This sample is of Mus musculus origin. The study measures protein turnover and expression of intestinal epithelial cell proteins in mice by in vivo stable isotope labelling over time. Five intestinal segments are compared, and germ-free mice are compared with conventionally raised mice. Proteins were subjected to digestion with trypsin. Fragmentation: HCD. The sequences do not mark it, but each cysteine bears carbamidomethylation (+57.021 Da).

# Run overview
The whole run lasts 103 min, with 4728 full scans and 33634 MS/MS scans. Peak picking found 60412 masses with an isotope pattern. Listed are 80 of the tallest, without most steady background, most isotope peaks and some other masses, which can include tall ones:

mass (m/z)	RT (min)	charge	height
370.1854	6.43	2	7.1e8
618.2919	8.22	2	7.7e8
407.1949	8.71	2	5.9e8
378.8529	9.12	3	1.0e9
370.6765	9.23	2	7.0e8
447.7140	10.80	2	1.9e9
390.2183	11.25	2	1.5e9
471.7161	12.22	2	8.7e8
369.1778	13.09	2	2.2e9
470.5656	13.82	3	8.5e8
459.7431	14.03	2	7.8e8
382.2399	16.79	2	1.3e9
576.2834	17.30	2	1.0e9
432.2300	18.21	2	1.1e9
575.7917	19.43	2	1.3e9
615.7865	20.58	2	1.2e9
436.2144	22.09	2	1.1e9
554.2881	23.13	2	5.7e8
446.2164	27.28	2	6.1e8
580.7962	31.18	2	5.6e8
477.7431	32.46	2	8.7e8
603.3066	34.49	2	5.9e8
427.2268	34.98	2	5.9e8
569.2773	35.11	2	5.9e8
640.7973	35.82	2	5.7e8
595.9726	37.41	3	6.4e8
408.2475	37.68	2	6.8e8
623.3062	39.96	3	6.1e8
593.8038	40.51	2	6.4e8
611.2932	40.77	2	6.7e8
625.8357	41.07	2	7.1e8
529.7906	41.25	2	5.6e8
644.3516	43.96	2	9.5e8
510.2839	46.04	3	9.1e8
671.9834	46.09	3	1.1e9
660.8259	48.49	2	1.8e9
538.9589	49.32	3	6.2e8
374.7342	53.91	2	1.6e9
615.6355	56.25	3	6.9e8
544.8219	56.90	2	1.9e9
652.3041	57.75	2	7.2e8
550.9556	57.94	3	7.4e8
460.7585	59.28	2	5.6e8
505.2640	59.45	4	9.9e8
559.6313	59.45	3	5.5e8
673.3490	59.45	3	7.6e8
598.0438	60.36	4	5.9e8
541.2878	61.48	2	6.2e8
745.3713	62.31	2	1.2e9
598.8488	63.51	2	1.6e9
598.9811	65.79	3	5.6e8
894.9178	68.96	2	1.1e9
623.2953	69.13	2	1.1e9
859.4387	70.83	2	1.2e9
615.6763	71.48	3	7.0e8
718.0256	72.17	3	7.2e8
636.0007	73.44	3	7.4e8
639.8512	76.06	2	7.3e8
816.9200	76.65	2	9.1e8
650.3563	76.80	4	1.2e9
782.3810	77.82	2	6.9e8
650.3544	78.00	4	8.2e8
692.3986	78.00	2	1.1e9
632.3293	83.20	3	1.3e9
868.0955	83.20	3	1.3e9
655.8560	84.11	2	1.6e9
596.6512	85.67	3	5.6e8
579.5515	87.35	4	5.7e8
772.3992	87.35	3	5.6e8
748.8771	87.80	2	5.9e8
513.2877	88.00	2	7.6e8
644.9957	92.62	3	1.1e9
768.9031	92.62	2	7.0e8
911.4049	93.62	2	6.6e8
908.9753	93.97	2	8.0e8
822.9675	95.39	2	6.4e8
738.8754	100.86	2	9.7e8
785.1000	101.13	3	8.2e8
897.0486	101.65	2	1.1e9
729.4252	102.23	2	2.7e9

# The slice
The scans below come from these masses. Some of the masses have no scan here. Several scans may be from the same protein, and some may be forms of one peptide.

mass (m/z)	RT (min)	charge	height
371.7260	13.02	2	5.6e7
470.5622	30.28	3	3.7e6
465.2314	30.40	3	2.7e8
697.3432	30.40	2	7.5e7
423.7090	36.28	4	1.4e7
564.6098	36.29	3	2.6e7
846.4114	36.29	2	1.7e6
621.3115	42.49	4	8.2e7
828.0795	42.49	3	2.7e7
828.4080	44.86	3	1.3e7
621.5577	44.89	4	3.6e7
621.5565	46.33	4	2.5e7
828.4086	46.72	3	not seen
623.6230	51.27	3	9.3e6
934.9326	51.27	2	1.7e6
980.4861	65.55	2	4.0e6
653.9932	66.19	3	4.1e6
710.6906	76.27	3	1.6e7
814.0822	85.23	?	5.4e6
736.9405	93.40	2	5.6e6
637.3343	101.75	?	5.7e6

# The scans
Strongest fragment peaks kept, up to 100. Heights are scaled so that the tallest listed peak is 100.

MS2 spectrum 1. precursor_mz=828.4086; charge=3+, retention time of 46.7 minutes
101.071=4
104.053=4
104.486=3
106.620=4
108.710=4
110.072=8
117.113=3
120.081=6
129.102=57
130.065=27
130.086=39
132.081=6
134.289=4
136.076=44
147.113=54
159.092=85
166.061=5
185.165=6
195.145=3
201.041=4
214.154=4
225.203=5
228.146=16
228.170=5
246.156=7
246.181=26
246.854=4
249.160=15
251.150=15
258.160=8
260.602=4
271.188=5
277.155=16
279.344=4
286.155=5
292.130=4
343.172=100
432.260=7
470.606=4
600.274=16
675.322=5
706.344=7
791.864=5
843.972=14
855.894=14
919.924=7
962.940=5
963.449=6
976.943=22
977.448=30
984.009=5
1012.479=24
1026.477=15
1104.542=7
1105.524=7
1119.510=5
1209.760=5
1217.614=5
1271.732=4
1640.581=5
Peptide: RAN(deam)GAEYQTYVRGNEQNVWVK
P(correct): 0.90
Matched peaks: 101.071 is immonium Q; 129.102 is y(1)-H2O; 130.086 is y(1)-NH3; 136.076 is immonium Y; 147.113 is y(1); 159.092 is immonium W; 228.146 is b(2); 228.170 is y(2)-H2O; 246.181 is y(2); 258.160 is internal VW-CO; 286.155 is internal VW; 292.130 is b(6)-NH3²⁺; 343.172 is b(3); 432.260 is y(3); 600.274 is b(6); 855.894 is b(15)²⁺; 919.924 is b(16)²⁺; 976.943 is b(17)²⁺; 977.448 is b(17)²⁺ 13C; 1026.477 is b(18)²⁺; 1119.510 is b(19)²⁺

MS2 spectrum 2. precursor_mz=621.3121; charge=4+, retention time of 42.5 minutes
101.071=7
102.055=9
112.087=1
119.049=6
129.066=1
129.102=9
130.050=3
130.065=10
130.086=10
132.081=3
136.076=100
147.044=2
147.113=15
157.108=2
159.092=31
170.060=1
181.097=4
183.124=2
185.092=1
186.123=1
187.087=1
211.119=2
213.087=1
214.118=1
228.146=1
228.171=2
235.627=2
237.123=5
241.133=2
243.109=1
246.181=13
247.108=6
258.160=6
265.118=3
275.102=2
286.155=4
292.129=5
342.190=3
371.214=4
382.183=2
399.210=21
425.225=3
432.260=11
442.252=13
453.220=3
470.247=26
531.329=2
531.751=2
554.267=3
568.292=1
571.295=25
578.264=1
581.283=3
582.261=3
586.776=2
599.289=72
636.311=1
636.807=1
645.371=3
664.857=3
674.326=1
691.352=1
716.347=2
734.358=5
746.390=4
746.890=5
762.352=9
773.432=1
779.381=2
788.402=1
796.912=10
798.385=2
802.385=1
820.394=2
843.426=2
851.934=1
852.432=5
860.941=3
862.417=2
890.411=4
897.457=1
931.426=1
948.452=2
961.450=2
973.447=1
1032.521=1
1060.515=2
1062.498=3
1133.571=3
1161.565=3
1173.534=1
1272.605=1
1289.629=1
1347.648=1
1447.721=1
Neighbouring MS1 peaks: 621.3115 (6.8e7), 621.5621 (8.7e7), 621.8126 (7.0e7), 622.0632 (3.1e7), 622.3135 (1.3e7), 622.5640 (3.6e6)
Compared with scan 1, this peptide measures about 0.98 Da lighter. The peaks in common include that scan's b(2), y(1), y(2) and y(3). Moved by the same mass: that scan's b(3) to 342.190, b(6) to 599.289.
Peptide: RANGAEYQTYVRGNEQNVWVK
P(correct): 0.99
Matched peaks: 101.071 is immonium Q; 102.055 is immonium E; 112.087 is immonium R-NH3; 129.066 is internal GA; 129.102 is y(1)-H2O; 130.086 is y(1)-NH3; 136.076 is immonium Y; 147.113 is y(1); 159.092 is immonium W; 186.123 is internal NV-CO; 211.119 is b(2)-NH3; 214.118 is internal NV; 228.146 is b(2); 228.171 is y(2)-H2O; 235.627 is b(5)²⁺; 237.123 is internal TY-CO; 243.109 is internal QN; 246.181 is y(2); 247.108 is internal TY-H2O; 258.160 is internal VW-CO; 265.118 is internal TY; 286.155 is internal VW; 292.129 is internal YQ; 342.190 is b(3); 371.214 is a(4); 382.183 is b(4)-NH3; 399.210 is b(4); 432.260 is y(3); 442.252 is a(5); 453.220 is b(5)-NH3; 470.247 is b(5); 531.329 is y(4); 571.295 is a(6); 581.283 is b(6)-H2O; 582.261 is b(6)-NH3; 599.289 is b(6); 645.371 is y(5); 664.857 is y(11)²⁺; 734.358 is a(7); 746.390 is y(12)²⁺; 746.890 is y(12)²⁺ 13C; 762.352 is b(7); 773.432 is y(6); 779.381 is b(20)³⁺; 788.402 is y(13)-NH3²⁺; 796.912 is y(13)²⁺; 851.934 is y(14)-H2O²⁺; 852.432 is y(14)-NH3²⁺; 860.941 is y(14)²⁺; 862.417 is a(8); 890.411 is b(8); 973.447 is b(9)-H2O

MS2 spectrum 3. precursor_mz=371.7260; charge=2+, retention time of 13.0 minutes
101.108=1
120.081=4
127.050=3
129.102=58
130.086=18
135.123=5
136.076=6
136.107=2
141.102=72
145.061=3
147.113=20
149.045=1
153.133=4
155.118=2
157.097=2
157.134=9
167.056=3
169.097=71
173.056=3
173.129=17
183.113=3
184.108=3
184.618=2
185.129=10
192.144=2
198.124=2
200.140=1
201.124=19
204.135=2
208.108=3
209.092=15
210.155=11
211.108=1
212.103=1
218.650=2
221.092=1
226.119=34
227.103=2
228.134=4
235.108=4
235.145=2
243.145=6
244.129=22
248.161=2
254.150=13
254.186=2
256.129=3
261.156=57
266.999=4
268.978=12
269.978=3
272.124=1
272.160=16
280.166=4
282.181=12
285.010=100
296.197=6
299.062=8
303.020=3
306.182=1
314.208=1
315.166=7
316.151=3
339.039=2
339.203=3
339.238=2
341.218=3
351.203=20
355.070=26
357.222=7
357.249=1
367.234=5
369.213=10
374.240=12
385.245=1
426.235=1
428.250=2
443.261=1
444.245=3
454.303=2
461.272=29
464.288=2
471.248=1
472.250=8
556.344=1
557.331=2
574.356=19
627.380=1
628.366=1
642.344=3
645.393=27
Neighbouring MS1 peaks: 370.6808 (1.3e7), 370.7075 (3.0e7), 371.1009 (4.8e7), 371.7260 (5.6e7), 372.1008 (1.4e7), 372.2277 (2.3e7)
Peptide: PAISINK
P(correct): 0.99
Matched peaks: 101.108 is immonium K; 129.102 is y(1)-H2O; 130.086 is y(1)-NH3; 141.102 is a(2); 147.113 is y(1); 157.134 is internal AI-CO; 169.097 is b(2); 173.129 is internal IS-CO; 183.113 is internal IS-H2O; 185.129 is internal AI; 200.140 is internal IN-CO; 201.124 is internal IS; 228.134 is internal IN; 243.145 is y(2)-H2O; 244.129 is y(2)-NH3; 254.150 is internal AIS-H2O; 254.186 is a(3); 261.156 is y(2); 272.160 is internal AIS; 282.181 is b(3); 296.197 is internal ISI-H2O; 314.208 is internal ISI; 315.166 is internal SIN; 341.218 is a(4); 351.203 is b(4)-H2O; 369.213 is b(4); 374.240 is y(3); 385.245 is internal AISI; 428.250 is internal ISIN; 443.261 is y(4)-H2O; 444.245 is y(4)-NH3; 461.272 is y(4); 464.288 is b(5)-H2O; 556.344 is y(5)-H2O; 557.331 is y(5)-NH3; 574.356 is y(5); 627.380 is y(6)-H2O; 628.366 is y(6)-NH3; 645.393 is y(6)

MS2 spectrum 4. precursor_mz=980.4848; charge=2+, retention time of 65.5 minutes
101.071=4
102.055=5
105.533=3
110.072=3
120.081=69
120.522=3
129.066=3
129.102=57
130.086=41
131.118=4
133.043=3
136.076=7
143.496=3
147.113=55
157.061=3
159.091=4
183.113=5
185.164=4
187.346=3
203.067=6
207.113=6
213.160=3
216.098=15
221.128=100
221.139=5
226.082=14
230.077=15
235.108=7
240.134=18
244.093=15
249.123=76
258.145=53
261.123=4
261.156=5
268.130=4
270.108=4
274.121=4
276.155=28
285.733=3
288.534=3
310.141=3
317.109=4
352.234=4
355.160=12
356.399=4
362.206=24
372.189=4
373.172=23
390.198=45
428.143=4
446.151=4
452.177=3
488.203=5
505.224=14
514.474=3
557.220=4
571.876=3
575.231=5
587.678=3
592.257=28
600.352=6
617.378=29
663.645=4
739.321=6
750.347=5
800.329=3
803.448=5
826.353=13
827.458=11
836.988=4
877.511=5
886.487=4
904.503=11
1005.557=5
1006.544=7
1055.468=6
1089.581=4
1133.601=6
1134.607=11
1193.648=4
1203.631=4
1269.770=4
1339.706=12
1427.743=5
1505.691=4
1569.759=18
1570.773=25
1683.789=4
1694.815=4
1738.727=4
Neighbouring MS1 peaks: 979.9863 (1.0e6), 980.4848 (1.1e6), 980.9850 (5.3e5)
Peptide: TFIVRWTTQSFSDNEK with an M+1 precursor
P(correct): 0.99
Matched peaks: 101.071 is immonium Q; 102.055 is immonium E; 120.081 is immonium F; 129.102 is y(1)-H2O; 130.086 is y(1)-NH3; 147.113 is y(1); 159.091 is immonium W; 185.164 is internal IV-CO; 203.067 is internal SD; 207.113 is internal SF-CO; 213.160 is internal IV; 216.098 is internal QS; 221.128 is a(2); 226.082 is internal NE-H2O; 230.077 is internal DN; 235.108 is internal SF; 244.093 is internal NE; 249.123 is b(2); 258.145 is y(2)-H2O; 276.155 is y(2); 317.109 is internal SDN; 362.206 is b(3); 372.189 is y(3)-H2O; 373.172 is y(3)-NH3; 390.198 is y(3); 446.151 is internal SDNE; 488.203 is y(4)-NH3; 505.224 is y(4); 575.231 is y(5)-NH3; 592.257 is y(5); 600.352 is b(5)-NH3; 617.378 is b(5); 739.321 is y(6); 803.448 is b(6); 826.353 is y(7); 886.487 is b(7)-H2O; 904.503 is b(7); 1005.557 is b(8); 1055.468 is y(9); 1133.601 is b(9); 1134.607 is b(9) 13C; 1203.631 is b(10)-NH3; 1569.759 is b(13); 1570.773 is b(13) 13C; 1683.789 is b(14)

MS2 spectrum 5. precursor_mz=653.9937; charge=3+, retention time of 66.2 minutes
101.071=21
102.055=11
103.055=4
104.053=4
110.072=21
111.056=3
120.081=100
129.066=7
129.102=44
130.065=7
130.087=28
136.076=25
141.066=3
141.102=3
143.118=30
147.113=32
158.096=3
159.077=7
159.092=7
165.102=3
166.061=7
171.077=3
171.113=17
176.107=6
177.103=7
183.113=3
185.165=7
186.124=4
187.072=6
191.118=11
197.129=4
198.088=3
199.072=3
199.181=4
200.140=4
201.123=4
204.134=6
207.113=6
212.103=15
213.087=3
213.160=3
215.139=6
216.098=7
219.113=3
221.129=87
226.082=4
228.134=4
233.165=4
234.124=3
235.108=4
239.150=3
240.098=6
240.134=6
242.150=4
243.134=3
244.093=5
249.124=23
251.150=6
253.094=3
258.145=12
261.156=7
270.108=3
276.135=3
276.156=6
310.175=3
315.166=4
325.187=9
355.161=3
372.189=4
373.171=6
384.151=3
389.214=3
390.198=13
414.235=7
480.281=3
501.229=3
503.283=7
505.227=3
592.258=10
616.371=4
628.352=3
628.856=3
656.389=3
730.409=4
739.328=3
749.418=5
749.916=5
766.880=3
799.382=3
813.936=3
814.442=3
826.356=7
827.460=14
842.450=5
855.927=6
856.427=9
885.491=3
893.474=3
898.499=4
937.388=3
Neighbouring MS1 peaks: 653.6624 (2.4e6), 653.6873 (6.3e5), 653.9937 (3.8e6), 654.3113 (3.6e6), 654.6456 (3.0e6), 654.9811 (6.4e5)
Peptide: TFIVRWTTQSFSDNEK with an M+1 precursor
P(correct): 0.99
Matched peaks: 101.071 is immonium Q; 102.055 is immonium E; 120.081 is immonium F; 129.102 is y(1)-H2O; 130.087 is y(1)-NH3; 147.113 is y(1); 159.092 is immonium W; 185.165 is internal IV-CO; 198.088 is internal QS-H2O; 207.113 is internal SF-CO; 213.160 is internal IV; 216.098 is internal QS; 221.129 is a(2); 226.082 is internal NE-H2O; 235.108 is internal SF; 244.093 is internal NE; 249.124 is b(2); 258.145 is y(2)-H2O; 276.156 is y(2); 372.189 is y(3)-H2O; 373.171 is y(3)-NH3; 390.198 is y(3); 503.283 is b(8)²⁺; 505.227 is y(4); 592.258 is y(5); 739.328 is y(6); 799.382 is y(13)²⁺; 826.356 is y(7); 855.927 is y(14)²⁺; 856.427 is y(14)²⁺ 13C; 937.388 is y(8)-NH3

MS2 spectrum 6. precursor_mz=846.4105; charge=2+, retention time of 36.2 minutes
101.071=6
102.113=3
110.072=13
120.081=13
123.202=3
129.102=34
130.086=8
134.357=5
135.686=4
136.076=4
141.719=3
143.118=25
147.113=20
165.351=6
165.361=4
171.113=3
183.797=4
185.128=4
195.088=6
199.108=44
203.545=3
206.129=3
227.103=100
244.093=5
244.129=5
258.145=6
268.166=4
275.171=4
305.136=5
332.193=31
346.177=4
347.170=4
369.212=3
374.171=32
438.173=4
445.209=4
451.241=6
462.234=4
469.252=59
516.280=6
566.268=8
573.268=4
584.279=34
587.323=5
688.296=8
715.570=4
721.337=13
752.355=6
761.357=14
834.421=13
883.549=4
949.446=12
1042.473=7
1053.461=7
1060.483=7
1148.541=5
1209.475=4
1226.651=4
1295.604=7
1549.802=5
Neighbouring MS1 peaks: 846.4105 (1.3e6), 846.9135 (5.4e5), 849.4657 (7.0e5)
Peptide: GLPEFAQDLHN(deam)HGQK
P(correct): 0.99
Matched peaks: 101.071 is immonium Q; 110.072 is immonium H; 120.081 is immonium F; 129.102 is y(1)-H2O; 130.086 is y(1)-NH3; 143.118 is a(2); 147.113 is y(1); 171.113 is b(2); 195.088 is internal HG; 199.108 is internal PE-CO; 227.103 is internal PE; 244.093 is internal QD; 258.145 is y(2)-NH3; 268.166 is b(3); 275.171 is y(2); 332.193 is y(3); 347.170 is internal FAQ; 374.171 is internal PEF; 438.173 is internal N(deam)HGQ; 445.209 is internal PEFA; 451.241 is y(4)-H2O; 469.252 is y(4); 566.268 is y(10)-NH3²⁺; 573.268 is internal PEFAQ; 584.279 is y(5); 688.296 is internal PEFAQD; 721.337 is y(6); 752.355 is y(13)-H2O²⁺; 761.357 is y(13)²⁺; 834.421 is y(7); 949.446 is y(8); 1060.483 is y(9)-NH3; 1148.541 is y(10); 1295.604 is y(11)

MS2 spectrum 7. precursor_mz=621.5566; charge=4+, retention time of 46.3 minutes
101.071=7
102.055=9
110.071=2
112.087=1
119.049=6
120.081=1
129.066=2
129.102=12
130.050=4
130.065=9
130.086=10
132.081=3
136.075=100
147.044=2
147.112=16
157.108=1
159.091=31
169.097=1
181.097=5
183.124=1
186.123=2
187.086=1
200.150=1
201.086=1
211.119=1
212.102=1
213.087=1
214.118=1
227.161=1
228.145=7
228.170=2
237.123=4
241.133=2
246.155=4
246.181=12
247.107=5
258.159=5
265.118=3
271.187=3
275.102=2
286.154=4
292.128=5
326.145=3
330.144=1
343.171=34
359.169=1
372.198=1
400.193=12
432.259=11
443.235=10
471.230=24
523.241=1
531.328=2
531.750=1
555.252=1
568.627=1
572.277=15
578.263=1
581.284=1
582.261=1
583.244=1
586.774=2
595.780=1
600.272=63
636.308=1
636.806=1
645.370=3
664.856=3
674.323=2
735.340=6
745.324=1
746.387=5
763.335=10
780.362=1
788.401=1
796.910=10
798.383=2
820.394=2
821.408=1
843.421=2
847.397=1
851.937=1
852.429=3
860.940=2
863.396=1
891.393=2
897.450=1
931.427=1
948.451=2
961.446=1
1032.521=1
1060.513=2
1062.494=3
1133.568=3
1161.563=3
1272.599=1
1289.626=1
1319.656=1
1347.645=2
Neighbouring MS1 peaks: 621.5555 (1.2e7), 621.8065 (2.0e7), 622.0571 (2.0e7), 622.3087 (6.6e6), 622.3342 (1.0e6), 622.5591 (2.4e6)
Same neutral mass as scan 1, in a different charge state and at about the same time. Recurring here: scan 1's b(2), b(3), b(6), y(1), y(2) and y(3).
Peptide: RAN(deam)GAEYQTYVRGNEQNVWVK
P(correct): 0.99
Matched peaks: 101.071 is immonium Q; 102.055 is immonium E; 112.087 is immonium R-NH3; 129.066 is internal GA; 129.102 is y(1)-H2O; 130.086 is y(1)-NH3; 136.075 is immonium Y; 147.112 is y(1); 159.091 is immonium W; 186.123 is internal NV-CO; 200.150 is a(2); 201.086 is internal AE; 211.119 is b(2)-NH3; 214.118 is internal NV; 228.145 is b(2); 228.170 is y(2)-H2O; 237.123 is internal TY-CO; 246.181 is y(2); 247.107 is internal TY-H2O; 258.159 is internal VW-CO; 265.118 is internal TY; 286.154 is internal VW; 292.128 is b(6)-NH3²⁺; 326.145 is b(3)-NH3; 343.171 is b(3); 372.198 is a(4); 400.193 is b(4); 432.259 is y(3); 443.235 is a(5); 471.230 is b(5); 531.328 is y(4); 572.277 is a(6); 582.261 is b(6)-H2O; 583.244 is b(6)-NH3; 600.272 is b(6); 645.370 is y(5); 664.856 is y(11)²⁺; 735.340 is a(7); 745.324 is b(7)-H2O; 746.387 is y(12)²⁺; 763.335 is b(7); 788.401 is y(13)-NH3²⁺; 796.910 is y(13)²⁺; 851.937 is y(14)-H2O²⁺; 852.429 is y(14)-NH3²⁺; 860.940 is y(14)²⁺; 863.396 is a(8); 891.393 is b(8)

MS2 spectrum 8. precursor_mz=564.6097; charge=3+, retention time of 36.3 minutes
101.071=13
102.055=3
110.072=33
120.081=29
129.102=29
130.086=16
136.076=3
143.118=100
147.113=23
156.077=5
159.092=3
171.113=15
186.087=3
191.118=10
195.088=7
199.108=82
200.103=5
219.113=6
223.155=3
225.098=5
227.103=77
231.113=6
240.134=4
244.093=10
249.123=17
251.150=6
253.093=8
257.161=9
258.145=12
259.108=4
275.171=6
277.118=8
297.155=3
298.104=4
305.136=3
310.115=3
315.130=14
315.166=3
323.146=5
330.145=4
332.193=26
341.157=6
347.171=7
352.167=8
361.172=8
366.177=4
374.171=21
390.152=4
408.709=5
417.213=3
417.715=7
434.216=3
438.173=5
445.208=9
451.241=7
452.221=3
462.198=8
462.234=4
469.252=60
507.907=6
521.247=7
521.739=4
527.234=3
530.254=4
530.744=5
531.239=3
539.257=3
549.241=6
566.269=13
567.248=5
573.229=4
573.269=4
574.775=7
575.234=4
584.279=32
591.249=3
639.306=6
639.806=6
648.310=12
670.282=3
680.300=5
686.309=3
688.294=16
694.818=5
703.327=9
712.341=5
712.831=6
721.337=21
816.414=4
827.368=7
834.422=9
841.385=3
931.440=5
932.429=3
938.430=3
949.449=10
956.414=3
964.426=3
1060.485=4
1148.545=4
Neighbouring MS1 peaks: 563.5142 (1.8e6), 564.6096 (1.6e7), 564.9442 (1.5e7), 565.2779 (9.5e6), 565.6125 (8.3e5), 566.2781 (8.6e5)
Same neutral mass as scan 6, at another charge and at about the same time. Shared peaks include that scan's y(2), y(3), y(4), y(5), y(6), y(7), y(8) and y(10).
Peptide: GLPEFAQDLHN(deam)HGQK
P(correct): 0.99
Matched peaks: 101.071 is immonium Q; 102.055 is immonium E; 110.072 is immonium H; 120.081 is immonium F; 129.102 is y(1)-H2O; 130.086 is y(1)-NH3; 143.118 is a(2); 147.113 is y(1); 171.113 is b(2); 186.087 is internal GQ; 191.118 is internal FA-CO; 195.088 is internal HG; 199.108 is internal PE-CO; 200.103 is internal AQ; 219.113 is internal FA; 223.155 is internal LH-CO; 225.098 is internal HN(deam)-CO; 227.103 is internal PE; 244.093 is internal QD; 249.123 is internal EF-CO; 251.150 is internal LH; 253.093 is internal HN(deam); 257.161 is y(2)-H2O; 258.145 is y(2)-NH3; 259.108 is internal EF-H2O; 275.171 is y(2); 277.118 is internal EF; 310.115 is internal N(deam)HG; 315.130 is internal AQD; 315.166 is y(3)-NH3; 323.146 is internal HGQ; 332.193 is y(3); 347.171 is internal FAQ; 361.172 is y(6)²⁺; 366.177 is internal DLH; 374.171 is internal PEF; 390.152 is internal HN(deam)H; 417.715 is y(7)²⁺; 438.173 is internal N(deam)HGQ; 445.208 is internal PEFA; 451.241 is y(4)-H2O; 452.221 is y(4)-NH3; 462.198 is internal FAQD; 469.252 is y(4); 507.907 is y(13)³⁺; 530.254 is y(9)-H2O²⁺; 530.744 is y(9)-NH3²⁺; 539.257 is y(9)²⁺; 567.248 is y(5)-NH3; 573.269 is internal PEFAQ; 574.775 is y(10)²⁺; 584.279 is y(5); 639.306 is y(11)-H2O²⁺; 639.806 is y(11)-H2O²⁺ 13C; 648.310 is y(11)²⁺; 688.294 is internal PEFAQD; 712.831 is y(12)²⁺; 721.337 is y(6); 834.422 is y(7); 931.440 is y(8)-H2O; 932.429 is y(8)-NH3; 949.449 is y(8); 1060.485 is y(9)-NH3; 1148.545 is y(10)

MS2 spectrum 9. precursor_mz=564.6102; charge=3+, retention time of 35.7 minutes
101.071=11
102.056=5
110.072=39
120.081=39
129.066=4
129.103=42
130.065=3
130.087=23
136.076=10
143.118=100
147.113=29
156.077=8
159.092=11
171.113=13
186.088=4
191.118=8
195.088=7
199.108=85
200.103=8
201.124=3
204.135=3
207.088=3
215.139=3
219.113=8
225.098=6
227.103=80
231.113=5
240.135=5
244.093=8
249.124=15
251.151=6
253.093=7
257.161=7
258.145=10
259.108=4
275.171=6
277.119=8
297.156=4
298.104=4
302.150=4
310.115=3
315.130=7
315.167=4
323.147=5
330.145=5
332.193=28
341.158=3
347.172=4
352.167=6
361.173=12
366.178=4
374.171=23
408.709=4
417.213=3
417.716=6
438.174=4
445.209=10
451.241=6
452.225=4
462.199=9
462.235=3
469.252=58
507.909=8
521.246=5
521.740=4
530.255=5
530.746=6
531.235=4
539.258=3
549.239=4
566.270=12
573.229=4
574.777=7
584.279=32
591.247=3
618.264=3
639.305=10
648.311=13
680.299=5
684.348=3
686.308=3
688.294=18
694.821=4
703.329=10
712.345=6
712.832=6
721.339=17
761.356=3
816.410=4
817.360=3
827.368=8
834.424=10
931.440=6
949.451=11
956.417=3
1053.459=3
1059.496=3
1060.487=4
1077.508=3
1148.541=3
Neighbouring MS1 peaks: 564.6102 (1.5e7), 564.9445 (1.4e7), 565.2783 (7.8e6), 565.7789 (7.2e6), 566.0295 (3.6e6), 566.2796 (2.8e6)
The same precursor as scan 8. Shared peaks include that scan's y(7)²⁺, y(8), y(9)²⁺, y(10), y(10)²⁺, y(11)²⁺, y(12)²⁺ and y(13)³⁺.
Peptide: GLPEFAQDLHN(deam)HGQK
P(correct): 0.99
Matched peaks: 101.071 is immonium Q; 102.056 is immonium E; 110.072 is immonium H; 120.081 is immonium F; 129.103 is y(1)-H2O; 130.087 is y(1)-NH3; 143.118 is a(2); 147.113 is y(1); 171.113 is b(2); 186.088 is internal GQ; 191.118 is internal FA-CO; 195.088 is internal HG; 199.108 is internal PE-CO; 200.103 is internal AQ; 219.113 is internal FA; 225.098 is internal HN(deam)-CO; 227.103 is internal PE; 244.093 is internal QD; 249.124 is internal EF-CO; 251.151 is internal LH; 253.093 is internal HN(deam); 257.161 is y(2)-H2O; 258.145 is y(2)-NH3; 259.108 is internal EF-H2O; 275.171 is y(2); 277.119 is internal EF; 310.115 is internal N(deam)HG; 315.130 is internal AQD; 315.167 is y(3)-NH3; 323.147 is internal HGQ; 332.193 is y(3); 347.172 is internal FAQ; 361.173 is y(6)²⁺; 366.178 is internal DLH; 374.171 is internal PEF; 417.716 is y(7)²⁺; 438.174 is internal N(deam)HGQ; 445.209 is internal PEFA; 451.241 is y(4)-H2O; 452.225 is y(4)-NH3; 462.199 is internal FAQD; 469.252 is y(4); 507.909 is y(13)³⁺; 530.255 is y(9)-H2O²⁺; 530.746 is y(9)-NH3²⁺; 539.258 is y(9)²⁺; 574.777 is y(10)²⁺; 584.279 is y(5); 639.305 is y(11)-H2O²⁺; 648.311 is y(11)²⁺; 688.294 is internal PEFAQD; 712.832 is y(12)²⁺; 721.339 is y(6); 761.356 is y(13)²⁺; 834.424 is y(7); 931.440 is y(8)-H2O; 949.451 is y(8); 1059.496 is y(9)-H2O; 1060.487 is y(9)-NH3; 1077.508 is y(9); 1148.541 is y(10)

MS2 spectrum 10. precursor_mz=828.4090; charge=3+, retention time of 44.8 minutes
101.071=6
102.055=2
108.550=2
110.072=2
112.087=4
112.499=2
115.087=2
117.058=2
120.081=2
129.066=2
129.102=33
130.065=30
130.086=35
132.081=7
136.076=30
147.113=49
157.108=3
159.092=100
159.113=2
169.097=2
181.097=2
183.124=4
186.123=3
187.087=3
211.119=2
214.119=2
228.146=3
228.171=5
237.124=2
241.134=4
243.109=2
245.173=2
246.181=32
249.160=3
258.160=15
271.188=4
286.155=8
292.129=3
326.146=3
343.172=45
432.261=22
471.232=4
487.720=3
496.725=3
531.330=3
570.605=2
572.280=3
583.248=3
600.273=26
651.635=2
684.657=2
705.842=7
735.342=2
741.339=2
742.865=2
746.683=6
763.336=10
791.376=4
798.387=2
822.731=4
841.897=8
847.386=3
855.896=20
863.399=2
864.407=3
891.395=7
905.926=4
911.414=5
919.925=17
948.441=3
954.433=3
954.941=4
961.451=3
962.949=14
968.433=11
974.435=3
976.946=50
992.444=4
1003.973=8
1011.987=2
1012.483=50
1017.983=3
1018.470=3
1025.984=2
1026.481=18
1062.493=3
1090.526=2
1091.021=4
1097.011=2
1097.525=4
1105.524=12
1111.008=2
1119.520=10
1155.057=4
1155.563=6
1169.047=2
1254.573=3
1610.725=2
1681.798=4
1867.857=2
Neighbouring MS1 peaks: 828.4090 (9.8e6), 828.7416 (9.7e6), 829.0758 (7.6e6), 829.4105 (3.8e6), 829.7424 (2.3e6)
The same precursor as scan 1, but 2 min earlier. The peaks in common include that scan's b(15)²⁺, b(16)²⁺, b(17)²⁺, b(18)²⁺, b(19)²⁺, y(1), y(2) and y(3).
Peptide: RAN(deam)GAEYQTYVRGNEQNVWVK
P(correct): 0.99
Matched peaks: 101.071 is immonium Q; 102.055 is immonium E; 112.087 is immonium R-NH3; 129.066 is internal GA; 129.102 is y(1)-H2O; 130.086 is y(1)-NH3; 136.076 is immonium Y; 147.113 is y(1); 159.092 is immonium W; 186.123 is internal NV-CO; 211.119 is b(2)-NH3; 214.119 is internal NV; 228.146 is b(2); 228.171 is y(2)-H2O; 243.109 is internal QN; 246.181 is y(2); 258.160 is internal VW-CO; 286.155 is internal VW; 292.129 is b(6)-NH3²⁺; 326.146 is b(3)-NH3; 343.172 is b(3); 432.261 is y(3); 471.232 is b(5); 487.720 is b(9)-H2O²⁺; 496.725 is b(9)²⁺; 531.330 is y(4); 572.280 is a(6); 583.248 is b(6)-NH3; 600.273 is b(6); 705.842 is b(12)²⁺; 735.342 is a(7); 763.336 is b(7); 791.376 is b(14)²⁺; 822.731 is precursor-NH3³⁺; 847.386 is b(15)-NH3²⁺; 855.896 is b(15)²⁺; 863.399 is a(8); 891.395 is b(8); 911.414 is b(16)-NH3²⁺; 919.925 is b(16)²⁺; 968.433 is b(17)-NH3²⁺; 974.435 is b(9)-H2O; 976.946 is b(17)²⁺; 992.444 is b(9); 1026.481 is b(18)²⁺; 1111.008 is b(19)-NH3²⁺; 1119.520 is b(19)²⁺; 1155.057 is y(20)-H2O²⁺; 1155.563 is y(20)-H2O²⁺ 13C; 1169.047 is b(20)²⁺; 1254.573 is b(11)

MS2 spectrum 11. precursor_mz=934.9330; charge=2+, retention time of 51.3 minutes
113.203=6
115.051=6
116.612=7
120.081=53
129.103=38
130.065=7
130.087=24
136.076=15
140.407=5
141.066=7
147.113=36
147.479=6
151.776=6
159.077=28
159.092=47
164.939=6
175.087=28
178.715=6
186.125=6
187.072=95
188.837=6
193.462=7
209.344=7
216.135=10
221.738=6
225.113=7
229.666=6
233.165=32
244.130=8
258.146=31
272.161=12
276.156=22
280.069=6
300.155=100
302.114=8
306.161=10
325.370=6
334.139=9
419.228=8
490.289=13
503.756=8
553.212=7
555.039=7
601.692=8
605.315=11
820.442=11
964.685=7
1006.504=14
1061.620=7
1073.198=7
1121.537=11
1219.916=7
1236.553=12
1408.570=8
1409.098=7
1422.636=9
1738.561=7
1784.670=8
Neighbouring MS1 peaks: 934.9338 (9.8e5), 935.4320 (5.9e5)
Peptide: GELFWDDGESKDTIEK
P(correct): 0.99
Matched peaks: 120.081 is immonium F; 129.103 is y(1)-H2O; 130.087 is y(1)-NH3; 147.113 is y(1); 159.077 is a(2); 159.092 is immonium W; 187.072 is b(2); 216.135 is internal SK; 244.130 is internal KD; 258.146 is y(2)-H2O; 272.161 is a(3); 276.156 is y(2); 300.155 is b(3); 302.114 is internal WD; 490.289 is y(4); 503.756 is y(9)²⁺; 605.315 is y(5); 820.442 is y(7); 1006.504 is y(9); 1121.537 is y(10); 1236.553 is y(11); 1422.636 is y(12)

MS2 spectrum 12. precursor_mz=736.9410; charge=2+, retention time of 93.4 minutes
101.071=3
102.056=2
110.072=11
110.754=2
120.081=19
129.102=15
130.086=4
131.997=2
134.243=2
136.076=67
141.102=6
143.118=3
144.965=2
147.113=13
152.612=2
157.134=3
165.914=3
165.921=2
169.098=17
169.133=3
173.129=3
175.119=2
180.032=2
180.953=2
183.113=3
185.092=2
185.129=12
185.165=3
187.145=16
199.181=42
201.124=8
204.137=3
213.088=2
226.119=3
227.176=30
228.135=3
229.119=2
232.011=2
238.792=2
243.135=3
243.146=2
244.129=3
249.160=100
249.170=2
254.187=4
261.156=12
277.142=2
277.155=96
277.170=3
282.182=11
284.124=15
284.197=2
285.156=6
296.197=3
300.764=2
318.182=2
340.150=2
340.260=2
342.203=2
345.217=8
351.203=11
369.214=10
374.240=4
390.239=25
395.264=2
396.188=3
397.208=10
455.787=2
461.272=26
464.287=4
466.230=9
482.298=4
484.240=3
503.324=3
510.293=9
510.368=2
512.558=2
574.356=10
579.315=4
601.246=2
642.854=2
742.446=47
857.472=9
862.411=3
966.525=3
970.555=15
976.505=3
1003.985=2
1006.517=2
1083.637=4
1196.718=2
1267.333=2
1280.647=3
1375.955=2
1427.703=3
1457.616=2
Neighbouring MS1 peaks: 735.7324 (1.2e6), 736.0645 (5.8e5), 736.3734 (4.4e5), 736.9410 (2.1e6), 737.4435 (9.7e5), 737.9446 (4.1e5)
Compared with scan 3, this peptide measures about 730.43 Da heavier. Recurring here: that scan's y(1), y(2), y(3), y(4) and y(5).
Peptide: YIIILDPAISINK
P(correct): 0.99
Matched peaks: 129.102 is y(1)-H2O; 130.086 is y(1)-NH3; 136.076 is immonium Y; 141.102 is internal PA-CO; 147.113 is y(1); 157.134 is internal AI-CO; 169.098 is internal PA; 173.129 is internal IS-CO; 183.113 is internal IS-H2O; 185.092 is internal DP-CO; 185.129 is internal AI; 199.181 is internal II-CO; 201.124 is internal IS; 213.088 is internal DP; 227.176 is internal II; 228.135 is internal IN; 229.119 is internal LD; 243.146 is y(2)-H2O; 244.129 is y(2)-NH3; 249.160 is a(2); 261.156 is y(2); 277.155 is b(2); 282.182 is internal PAI; 284.124 is internal DPA; 340.260 is internal III; 342.203 is internal ILD; 369.214 is internal PAIS; 374.240 is y(3); 390.239 is b(3); 397.208 is internal LDPA; 461.272 is y(4); 482.298 is internal PAISI; 503.324 is b(4); 574.356 is y(5); 742.446 is y(7); 857.472 is y(8); 970.555 is y(9); 1083.637 is y(10); 1196.718 is y(11)

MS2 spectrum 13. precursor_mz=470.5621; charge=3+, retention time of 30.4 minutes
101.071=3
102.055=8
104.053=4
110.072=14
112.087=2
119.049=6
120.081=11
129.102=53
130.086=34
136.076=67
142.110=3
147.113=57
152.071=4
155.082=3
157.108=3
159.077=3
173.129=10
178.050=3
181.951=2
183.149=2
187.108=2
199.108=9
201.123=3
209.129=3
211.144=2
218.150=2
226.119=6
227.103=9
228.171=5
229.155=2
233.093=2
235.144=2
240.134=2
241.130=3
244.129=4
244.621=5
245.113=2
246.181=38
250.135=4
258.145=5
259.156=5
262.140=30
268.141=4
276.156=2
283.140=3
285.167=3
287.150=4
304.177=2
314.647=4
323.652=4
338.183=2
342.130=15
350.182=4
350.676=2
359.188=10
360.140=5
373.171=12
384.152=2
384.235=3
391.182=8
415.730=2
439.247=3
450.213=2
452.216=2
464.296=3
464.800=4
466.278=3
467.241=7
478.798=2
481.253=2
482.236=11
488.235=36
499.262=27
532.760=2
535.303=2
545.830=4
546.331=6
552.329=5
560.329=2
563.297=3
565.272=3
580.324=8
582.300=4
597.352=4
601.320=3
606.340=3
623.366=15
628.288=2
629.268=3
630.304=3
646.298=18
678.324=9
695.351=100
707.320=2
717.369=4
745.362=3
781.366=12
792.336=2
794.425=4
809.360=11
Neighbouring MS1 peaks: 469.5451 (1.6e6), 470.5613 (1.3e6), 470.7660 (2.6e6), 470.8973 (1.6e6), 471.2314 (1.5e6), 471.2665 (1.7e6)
Peptide: QRVDM(ox)YLPEDK
P(correct): 0.99
Matched peaks: 101.071 is a(1); 102.055 is immonium E; 104.053 is immonium M; 112.087 is immonium R-NH3; 129.102 is y(1)-H2O; 130.086 is y(1)-NH3; 136.076 is immonium Y; 147.113 is y(1); 183.149 is internal LP-CO; 199.108 is internal PE-CO; 211.144 is internal LP; 227.103 is internal PE; 241.130 is b(4)-H2O²⁺; 244.129 is y(2)-H2O; 244.621 is y(4)²⁺; 245.113 is y(2)-NH3; 250.135 is b(4)²⁺; 262.140 is y(2); 268.141 is b(2)-NH3; 285.167 is b(2); 314.647 is b(5)-H2O²⁺; 323.652 is b(5)²⁺; 342.130 is internal PED; 373.171 is y(3)-H2O; 384.235 is b(3); 391.182 is y(3); 481.253 is b(4)-H2O; 482.236 is b(4)-NH3; 488.235 is y(4); 499.262 is b(4); 582.300 is b(5)-CH4SO; 601.320 is y(5); 628.288 is b(5)-H2O; 629.268 is b(5)-NH3; 646.298 is b(5); 745.362 is b(6)-CH4SO; 781.366 is a(6); 792.336 is b(6)-NH3; 809.360 is b(6)

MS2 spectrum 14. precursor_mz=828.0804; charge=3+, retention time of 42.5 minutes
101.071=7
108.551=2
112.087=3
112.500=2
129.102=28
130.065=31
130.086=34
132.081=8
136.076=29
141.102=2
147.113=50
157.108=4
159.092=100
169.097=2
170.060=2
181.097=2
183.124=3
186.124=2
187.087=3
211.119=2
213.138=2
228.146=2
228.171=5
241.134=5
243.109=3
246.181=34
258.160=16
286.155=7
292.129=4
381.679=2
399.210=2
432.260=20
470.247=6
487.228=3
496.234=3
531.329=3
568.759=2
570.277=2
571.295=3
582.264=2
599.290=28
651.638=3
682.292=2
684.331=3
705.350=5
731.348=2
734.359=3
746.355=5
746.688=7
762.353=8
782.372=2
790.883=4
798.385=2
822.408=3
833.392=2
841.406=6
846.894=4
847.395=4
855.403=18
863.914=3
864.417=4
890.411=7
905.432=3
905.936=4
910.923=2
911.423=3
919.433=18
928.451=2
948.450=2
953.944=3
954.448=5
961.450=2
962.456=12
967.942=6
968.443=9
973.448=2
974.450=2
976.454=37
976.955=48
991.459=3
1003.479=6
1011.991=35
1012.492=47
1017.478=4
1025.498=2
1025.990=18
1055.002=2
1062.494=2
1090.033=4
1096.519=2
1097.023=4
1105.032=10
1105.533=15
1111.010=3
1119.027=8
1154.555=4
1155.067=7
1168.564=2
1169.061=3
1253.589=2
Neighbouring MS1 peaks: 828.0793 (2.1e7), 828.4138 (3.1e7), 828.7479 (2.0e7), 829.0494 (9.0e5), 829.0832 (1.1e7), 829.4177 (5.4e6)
The same neutral mass as scan 2, at another charge and at about the same time. The peaks in common include scan 2's b(5), b(6), b(7), b(8), y(1), y(2), y(3) and y(4).
Peptide: RANGAEYQTYVRGNEQNVWVK
P(correct): 0.99
Matched peaks: 101.071 is immonium Q; 112.087 is immonium R-NH3; 129.102 is y(1)-H2O; 130.086 is y(1)-NH3; 136.076 is immonium Y; 147.113 is y(1); 159.092 is immonium W; 211.119 is b(2)-NH3; 228.146 is b(2); 228.171 is y(2)-H2O; 243.109 is internal QN; 246.181 is y(2); 258.160 is internal VW-CO; 286.155 is internal VW; 292.129 is internal YQ; 381.679 is b(7)²⁺; 399.210 is b(4); 432.260 is y(3); 470.247 is b(5); 487.228 is b(9)-H2O²⁺; 496.234 is b(9)²⁺; 531.329 is y(4); 568.759 is b(10)-H2O²⁺; 571.295 is a(6); 582.264 is b(6)-NH3; 599.290 is b(6); 705.350 is b(12)²⁺; 734.359 is a(7); 762.353 is b(7); 782.372 is b(14)-NH3²⁺; 790.883 is b(14)²⁺; 822.408 is precursor-NH3³⁺; 846.894 is b(15)-NH3²⁺; 847.395 is b(15)-NH3²⁺ 13C; 855.403 is b(15)²⁺; 890.411 is b(8); 910.923 is b(16)-NH3²⁺; 911.423 is b(16)-NH3²⁺ 13C; 919.433 is b(16)²⁺; 967.942 is b(17)-NH3²⁺; 968.443 is b(17)-NH3²⁺ 13C; 973.448 is b(9)-H2O; 974.450 is b(9)-H2O 13C; 976.454 is b(17)²⁺; 976.955 is b(17)²⁺ 13C; 991.459 is b(9); 1017.478 is b(18)-NH3²⁺; 1025.990 is b(18)²⁺; 1119.027 is b(19)²⁺; 1154.555 is y(20)-H2O²⁺; 1155.067 is y(20)-H2O²⁺ 13C; 1168.564 is b(20)²⁺; 1169.061 is b(20)²⁺ 13C; 1253.589 is b(11)

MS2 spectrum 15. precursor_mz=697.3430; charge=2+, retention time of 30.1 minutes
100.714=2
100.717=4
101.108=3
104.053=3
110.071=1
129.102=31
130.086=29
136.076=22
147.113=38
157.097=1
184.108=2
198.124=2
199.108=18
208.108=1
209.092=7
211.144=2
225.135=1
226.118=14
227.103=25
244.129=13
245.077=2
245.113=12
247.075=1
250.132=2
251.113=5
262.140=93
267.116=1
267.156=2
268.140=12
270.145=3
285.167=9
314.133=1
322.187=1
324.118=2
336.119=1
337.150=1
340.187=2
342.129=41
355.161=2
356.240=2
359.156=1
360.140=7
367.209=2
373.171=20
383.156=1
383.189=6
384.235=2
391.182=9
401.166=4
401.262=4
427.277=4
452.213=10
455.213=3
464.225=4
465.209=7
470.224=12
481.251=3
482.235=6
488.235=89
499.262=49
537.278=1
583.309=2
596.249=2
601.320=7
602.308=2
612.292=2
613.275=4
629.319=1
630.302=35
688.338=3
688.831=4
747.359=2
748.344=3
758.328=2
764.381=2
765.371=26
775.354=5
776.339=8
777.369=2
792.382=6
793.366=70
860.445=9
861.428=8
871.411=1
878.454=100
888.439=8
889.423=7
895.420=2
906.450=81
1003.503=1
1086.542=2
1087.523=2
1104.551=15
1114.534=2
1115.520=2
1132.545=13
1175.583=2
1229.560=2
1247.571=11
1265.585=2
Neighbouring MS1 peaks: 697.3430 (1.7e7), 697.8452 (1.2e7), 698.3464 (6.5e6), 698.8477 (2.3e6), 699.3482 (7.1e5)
Against scan 13, the neutral mass is about 15.99 Da lighter. Recurring here: that scan's b(2), b(3), b(4), y(1), y(2), y(3), y(4) and y(5). Shifted by that mass: scan 13's b(5) to 630.302, b(6) to 793.366.
Peptide: QRVDMYLPEDK
P(correct): 0.99
Matched peaks: 101.108 is immonium K; 104.053 is immonium M; 129.102 is y(1)-H2O; 130.086 is y(1)-NH3; 136.076 is immonium Y; 147.113 is y(1); 199.108 is internal PE-CO; 209.092 is internal PE-H2O; 211.144 is internal LP; 227.103 is internal PE; 244.129 is y(2)-H2O; 245.077 is internal ED; 245.113 is y(2)-NH3; 247.075 is internal DM; 262.140 is y(2); 267.156 is b(2)-H2O; 268.140 is b(2)-NH3; 285.167 is b(2); 324.118 is internal PED-H2O; 340.187 is internal LPE; 342.129 is internal PED; 356.240 is a(3); 367.209 is b(3)-NH3; 373.171 is y(3)-H2O; 384.235 is b(3); 391.182 is y(3); 455.213 is internal LPED; 470.224 is y(4)-H2O; 481.251 is b(4)-H2O; 482.235 is b(4)-NH3; 488.235 is y(4); 499.262 is b(4); 583.309 is y(5)-H2O; 601.320 is y(5); 602.308 is a(5); 612.292 is b(5)-H2O; 613.275 is b(5)-NH3; 630.302 is b(5); 688.338 is precursor-H2O²⁺; 688.831 is precursor-NH3²⁺; 747.359 is y(6)-NH3; 764.381 is y(6); 765.371 is a(6); 775.354 is b(6)-H2O; 776.339 is b(6)-NH3; 793.366 is b(6); 878.454 is a(7); 888.439 is b(7)-H2O; 889.423 is b(7)-NH3; 895.420 is y(7); 906.450 is b(7); 1003.503 is b(8); 1104.551 is a(9); 1114.534 is b(9)-H2O; 1115.520 is b(9)-NH3; 1132.545 is b(9); 1229.560 is b(10)-H2O; 1247.571 is b(10)

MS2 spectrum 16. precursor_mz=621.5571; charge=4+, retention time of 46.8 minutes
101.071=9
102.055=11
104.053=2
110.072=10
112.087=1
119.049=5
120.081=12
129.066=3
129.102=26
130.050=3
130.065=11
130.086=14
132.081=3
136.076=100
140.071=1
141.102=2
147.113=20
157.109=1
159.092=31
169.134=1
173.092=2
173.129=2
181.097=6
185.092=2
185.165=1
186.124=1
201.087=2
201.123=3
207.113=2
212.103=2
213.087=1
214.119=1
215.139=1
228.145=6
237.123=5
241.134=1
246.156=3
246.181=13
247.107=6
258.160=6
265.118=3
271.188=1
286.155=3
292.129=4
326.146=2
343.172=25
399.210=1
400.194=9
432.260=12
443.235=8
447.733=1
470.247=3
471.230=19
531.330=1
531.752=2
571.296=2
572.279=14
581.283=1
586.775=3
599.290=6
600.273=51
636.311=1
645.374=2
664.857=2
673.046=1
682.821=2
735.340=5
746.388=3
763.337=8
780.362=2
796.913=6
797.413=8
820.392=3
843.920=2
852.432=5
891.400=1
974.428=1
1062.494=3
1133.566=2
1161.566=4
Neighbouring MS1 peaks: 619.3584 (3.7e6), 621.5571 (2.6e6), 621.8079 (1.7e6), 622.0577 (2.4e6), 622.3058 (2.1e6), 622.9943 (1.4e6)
The same precursor as scan 7. Recurring here: that scan's y(1), y(2), y(3), y(4), y(5), y(11)²⁺, y(12)²⁺ and y(13)²⁺.
Peptide: RAN(deam)GAEYQTYVRGNEQNVWVK
P(correct): 0.98
Matched peaks: 101.071 is immonium Q; 102.055 is immonium E; 112.087 is immonium R-NH3; 129.066 is internal GA; 129.102 is y(1)-H2O; 130.086 is y(1)-NH3; 136.076 is immonium Y; 147.113 is y(1); 159.092 is immonium W; 173.092 is internal AE-CO; 186.124 is internal NV-CO; 201.087 is internal AE; 214.119 is internal NV; 228.145 is b(2); 237.123 is internal TY-CO; 246.181 is y(2); 247.107 is internal TY-H2O; 258.160 is internal VW-CO; 265.118 is internal TY; 286.155 is internal VW; 292.129 is b(6)-NH3²⁺; 326.146 is b(3)-NH3; 343.172 is b(3); 400.194 is b(4); 432.260 is y(3); 443.235 is a(5); 471.230 is b(5); 531.330 is y(4); 572.279 is a(6); 600.273 is b(6); 645.374 is y(5); 664.857 is y(11)²⁺; 735.340 is a(7); 746.388 is y(12)²⁺; 763.337 is b(7); 796.913 is y(13)²⁺; 797.413 is y(13)²⁺ 13C; 852.432 is y(14)-NH3²⁺; 891.400 is b(8); 974.428 is b(9)-H2O

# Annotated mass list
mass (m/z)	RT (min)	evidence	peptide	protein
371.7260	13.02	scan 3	PAISINK	Sis
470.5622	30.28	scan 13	QRVDM(ox)YLPEDK	Sis
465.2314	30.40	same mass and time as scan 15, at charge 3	QRVDMYLPEDK	Sis
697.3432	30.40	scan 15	QRVDMYLPEDK	Sis
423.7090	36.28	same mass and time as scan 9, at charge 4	GLPEFAQDLHN(deam)HGQK	Sis
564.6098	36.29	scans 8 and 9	GLPEFAQDLHN(deam)HGQK	Sis
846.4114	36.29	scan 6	GLPEFAQDLHN(deam)HGQK	Sis
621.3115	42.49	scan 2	RANGAEYQTYVRGNEQNVWVK	Sis
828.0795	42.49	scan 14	RANGAEYQTYVRGNEQNVWVK	Sis
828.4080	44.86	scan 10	RAN(deam)GAEYQTYVRGNEQNVWVK	Sis
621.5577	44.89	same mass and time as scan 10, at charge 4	RAN(deam)GAEYQTYVRGNEQNVWVK	Sis
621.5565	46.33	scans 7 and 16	RAN(deam)GAEYQTYVRGNEQNVWVK	Sis
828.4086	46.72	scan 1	RAN(deam)GAEYQTYVRGNEQNVWVK	Sis
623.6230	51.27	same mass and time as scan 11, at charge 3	GELFWDDGESKDTIEK	Sis
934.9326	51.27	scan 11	GELFWDDGESKDTIEK	Sis
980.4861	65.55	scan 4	TFIVRWTTQSFSDNEK with an M+1 precursor	Sis
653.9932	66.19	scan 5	TFIVRWTTQSFSDNEK with an M+1 precursor	Sis
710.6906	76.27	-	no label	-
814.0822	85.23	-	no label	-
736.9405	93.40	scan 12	YIIILDPAISINK	Sis
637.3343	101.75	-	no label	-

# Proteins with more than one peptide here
- Scans 1, 2, 3, 4, 5, 6, 7, 8, 9, 10, 11, 12, 13, 14, 15 and 16: 7 peptides of Sucrase-isomaltase, intestinal (Sis, F8VQM5). These scans cover residues 397-445, 766-776, 818-833 and 916-931 of its 1818 residues.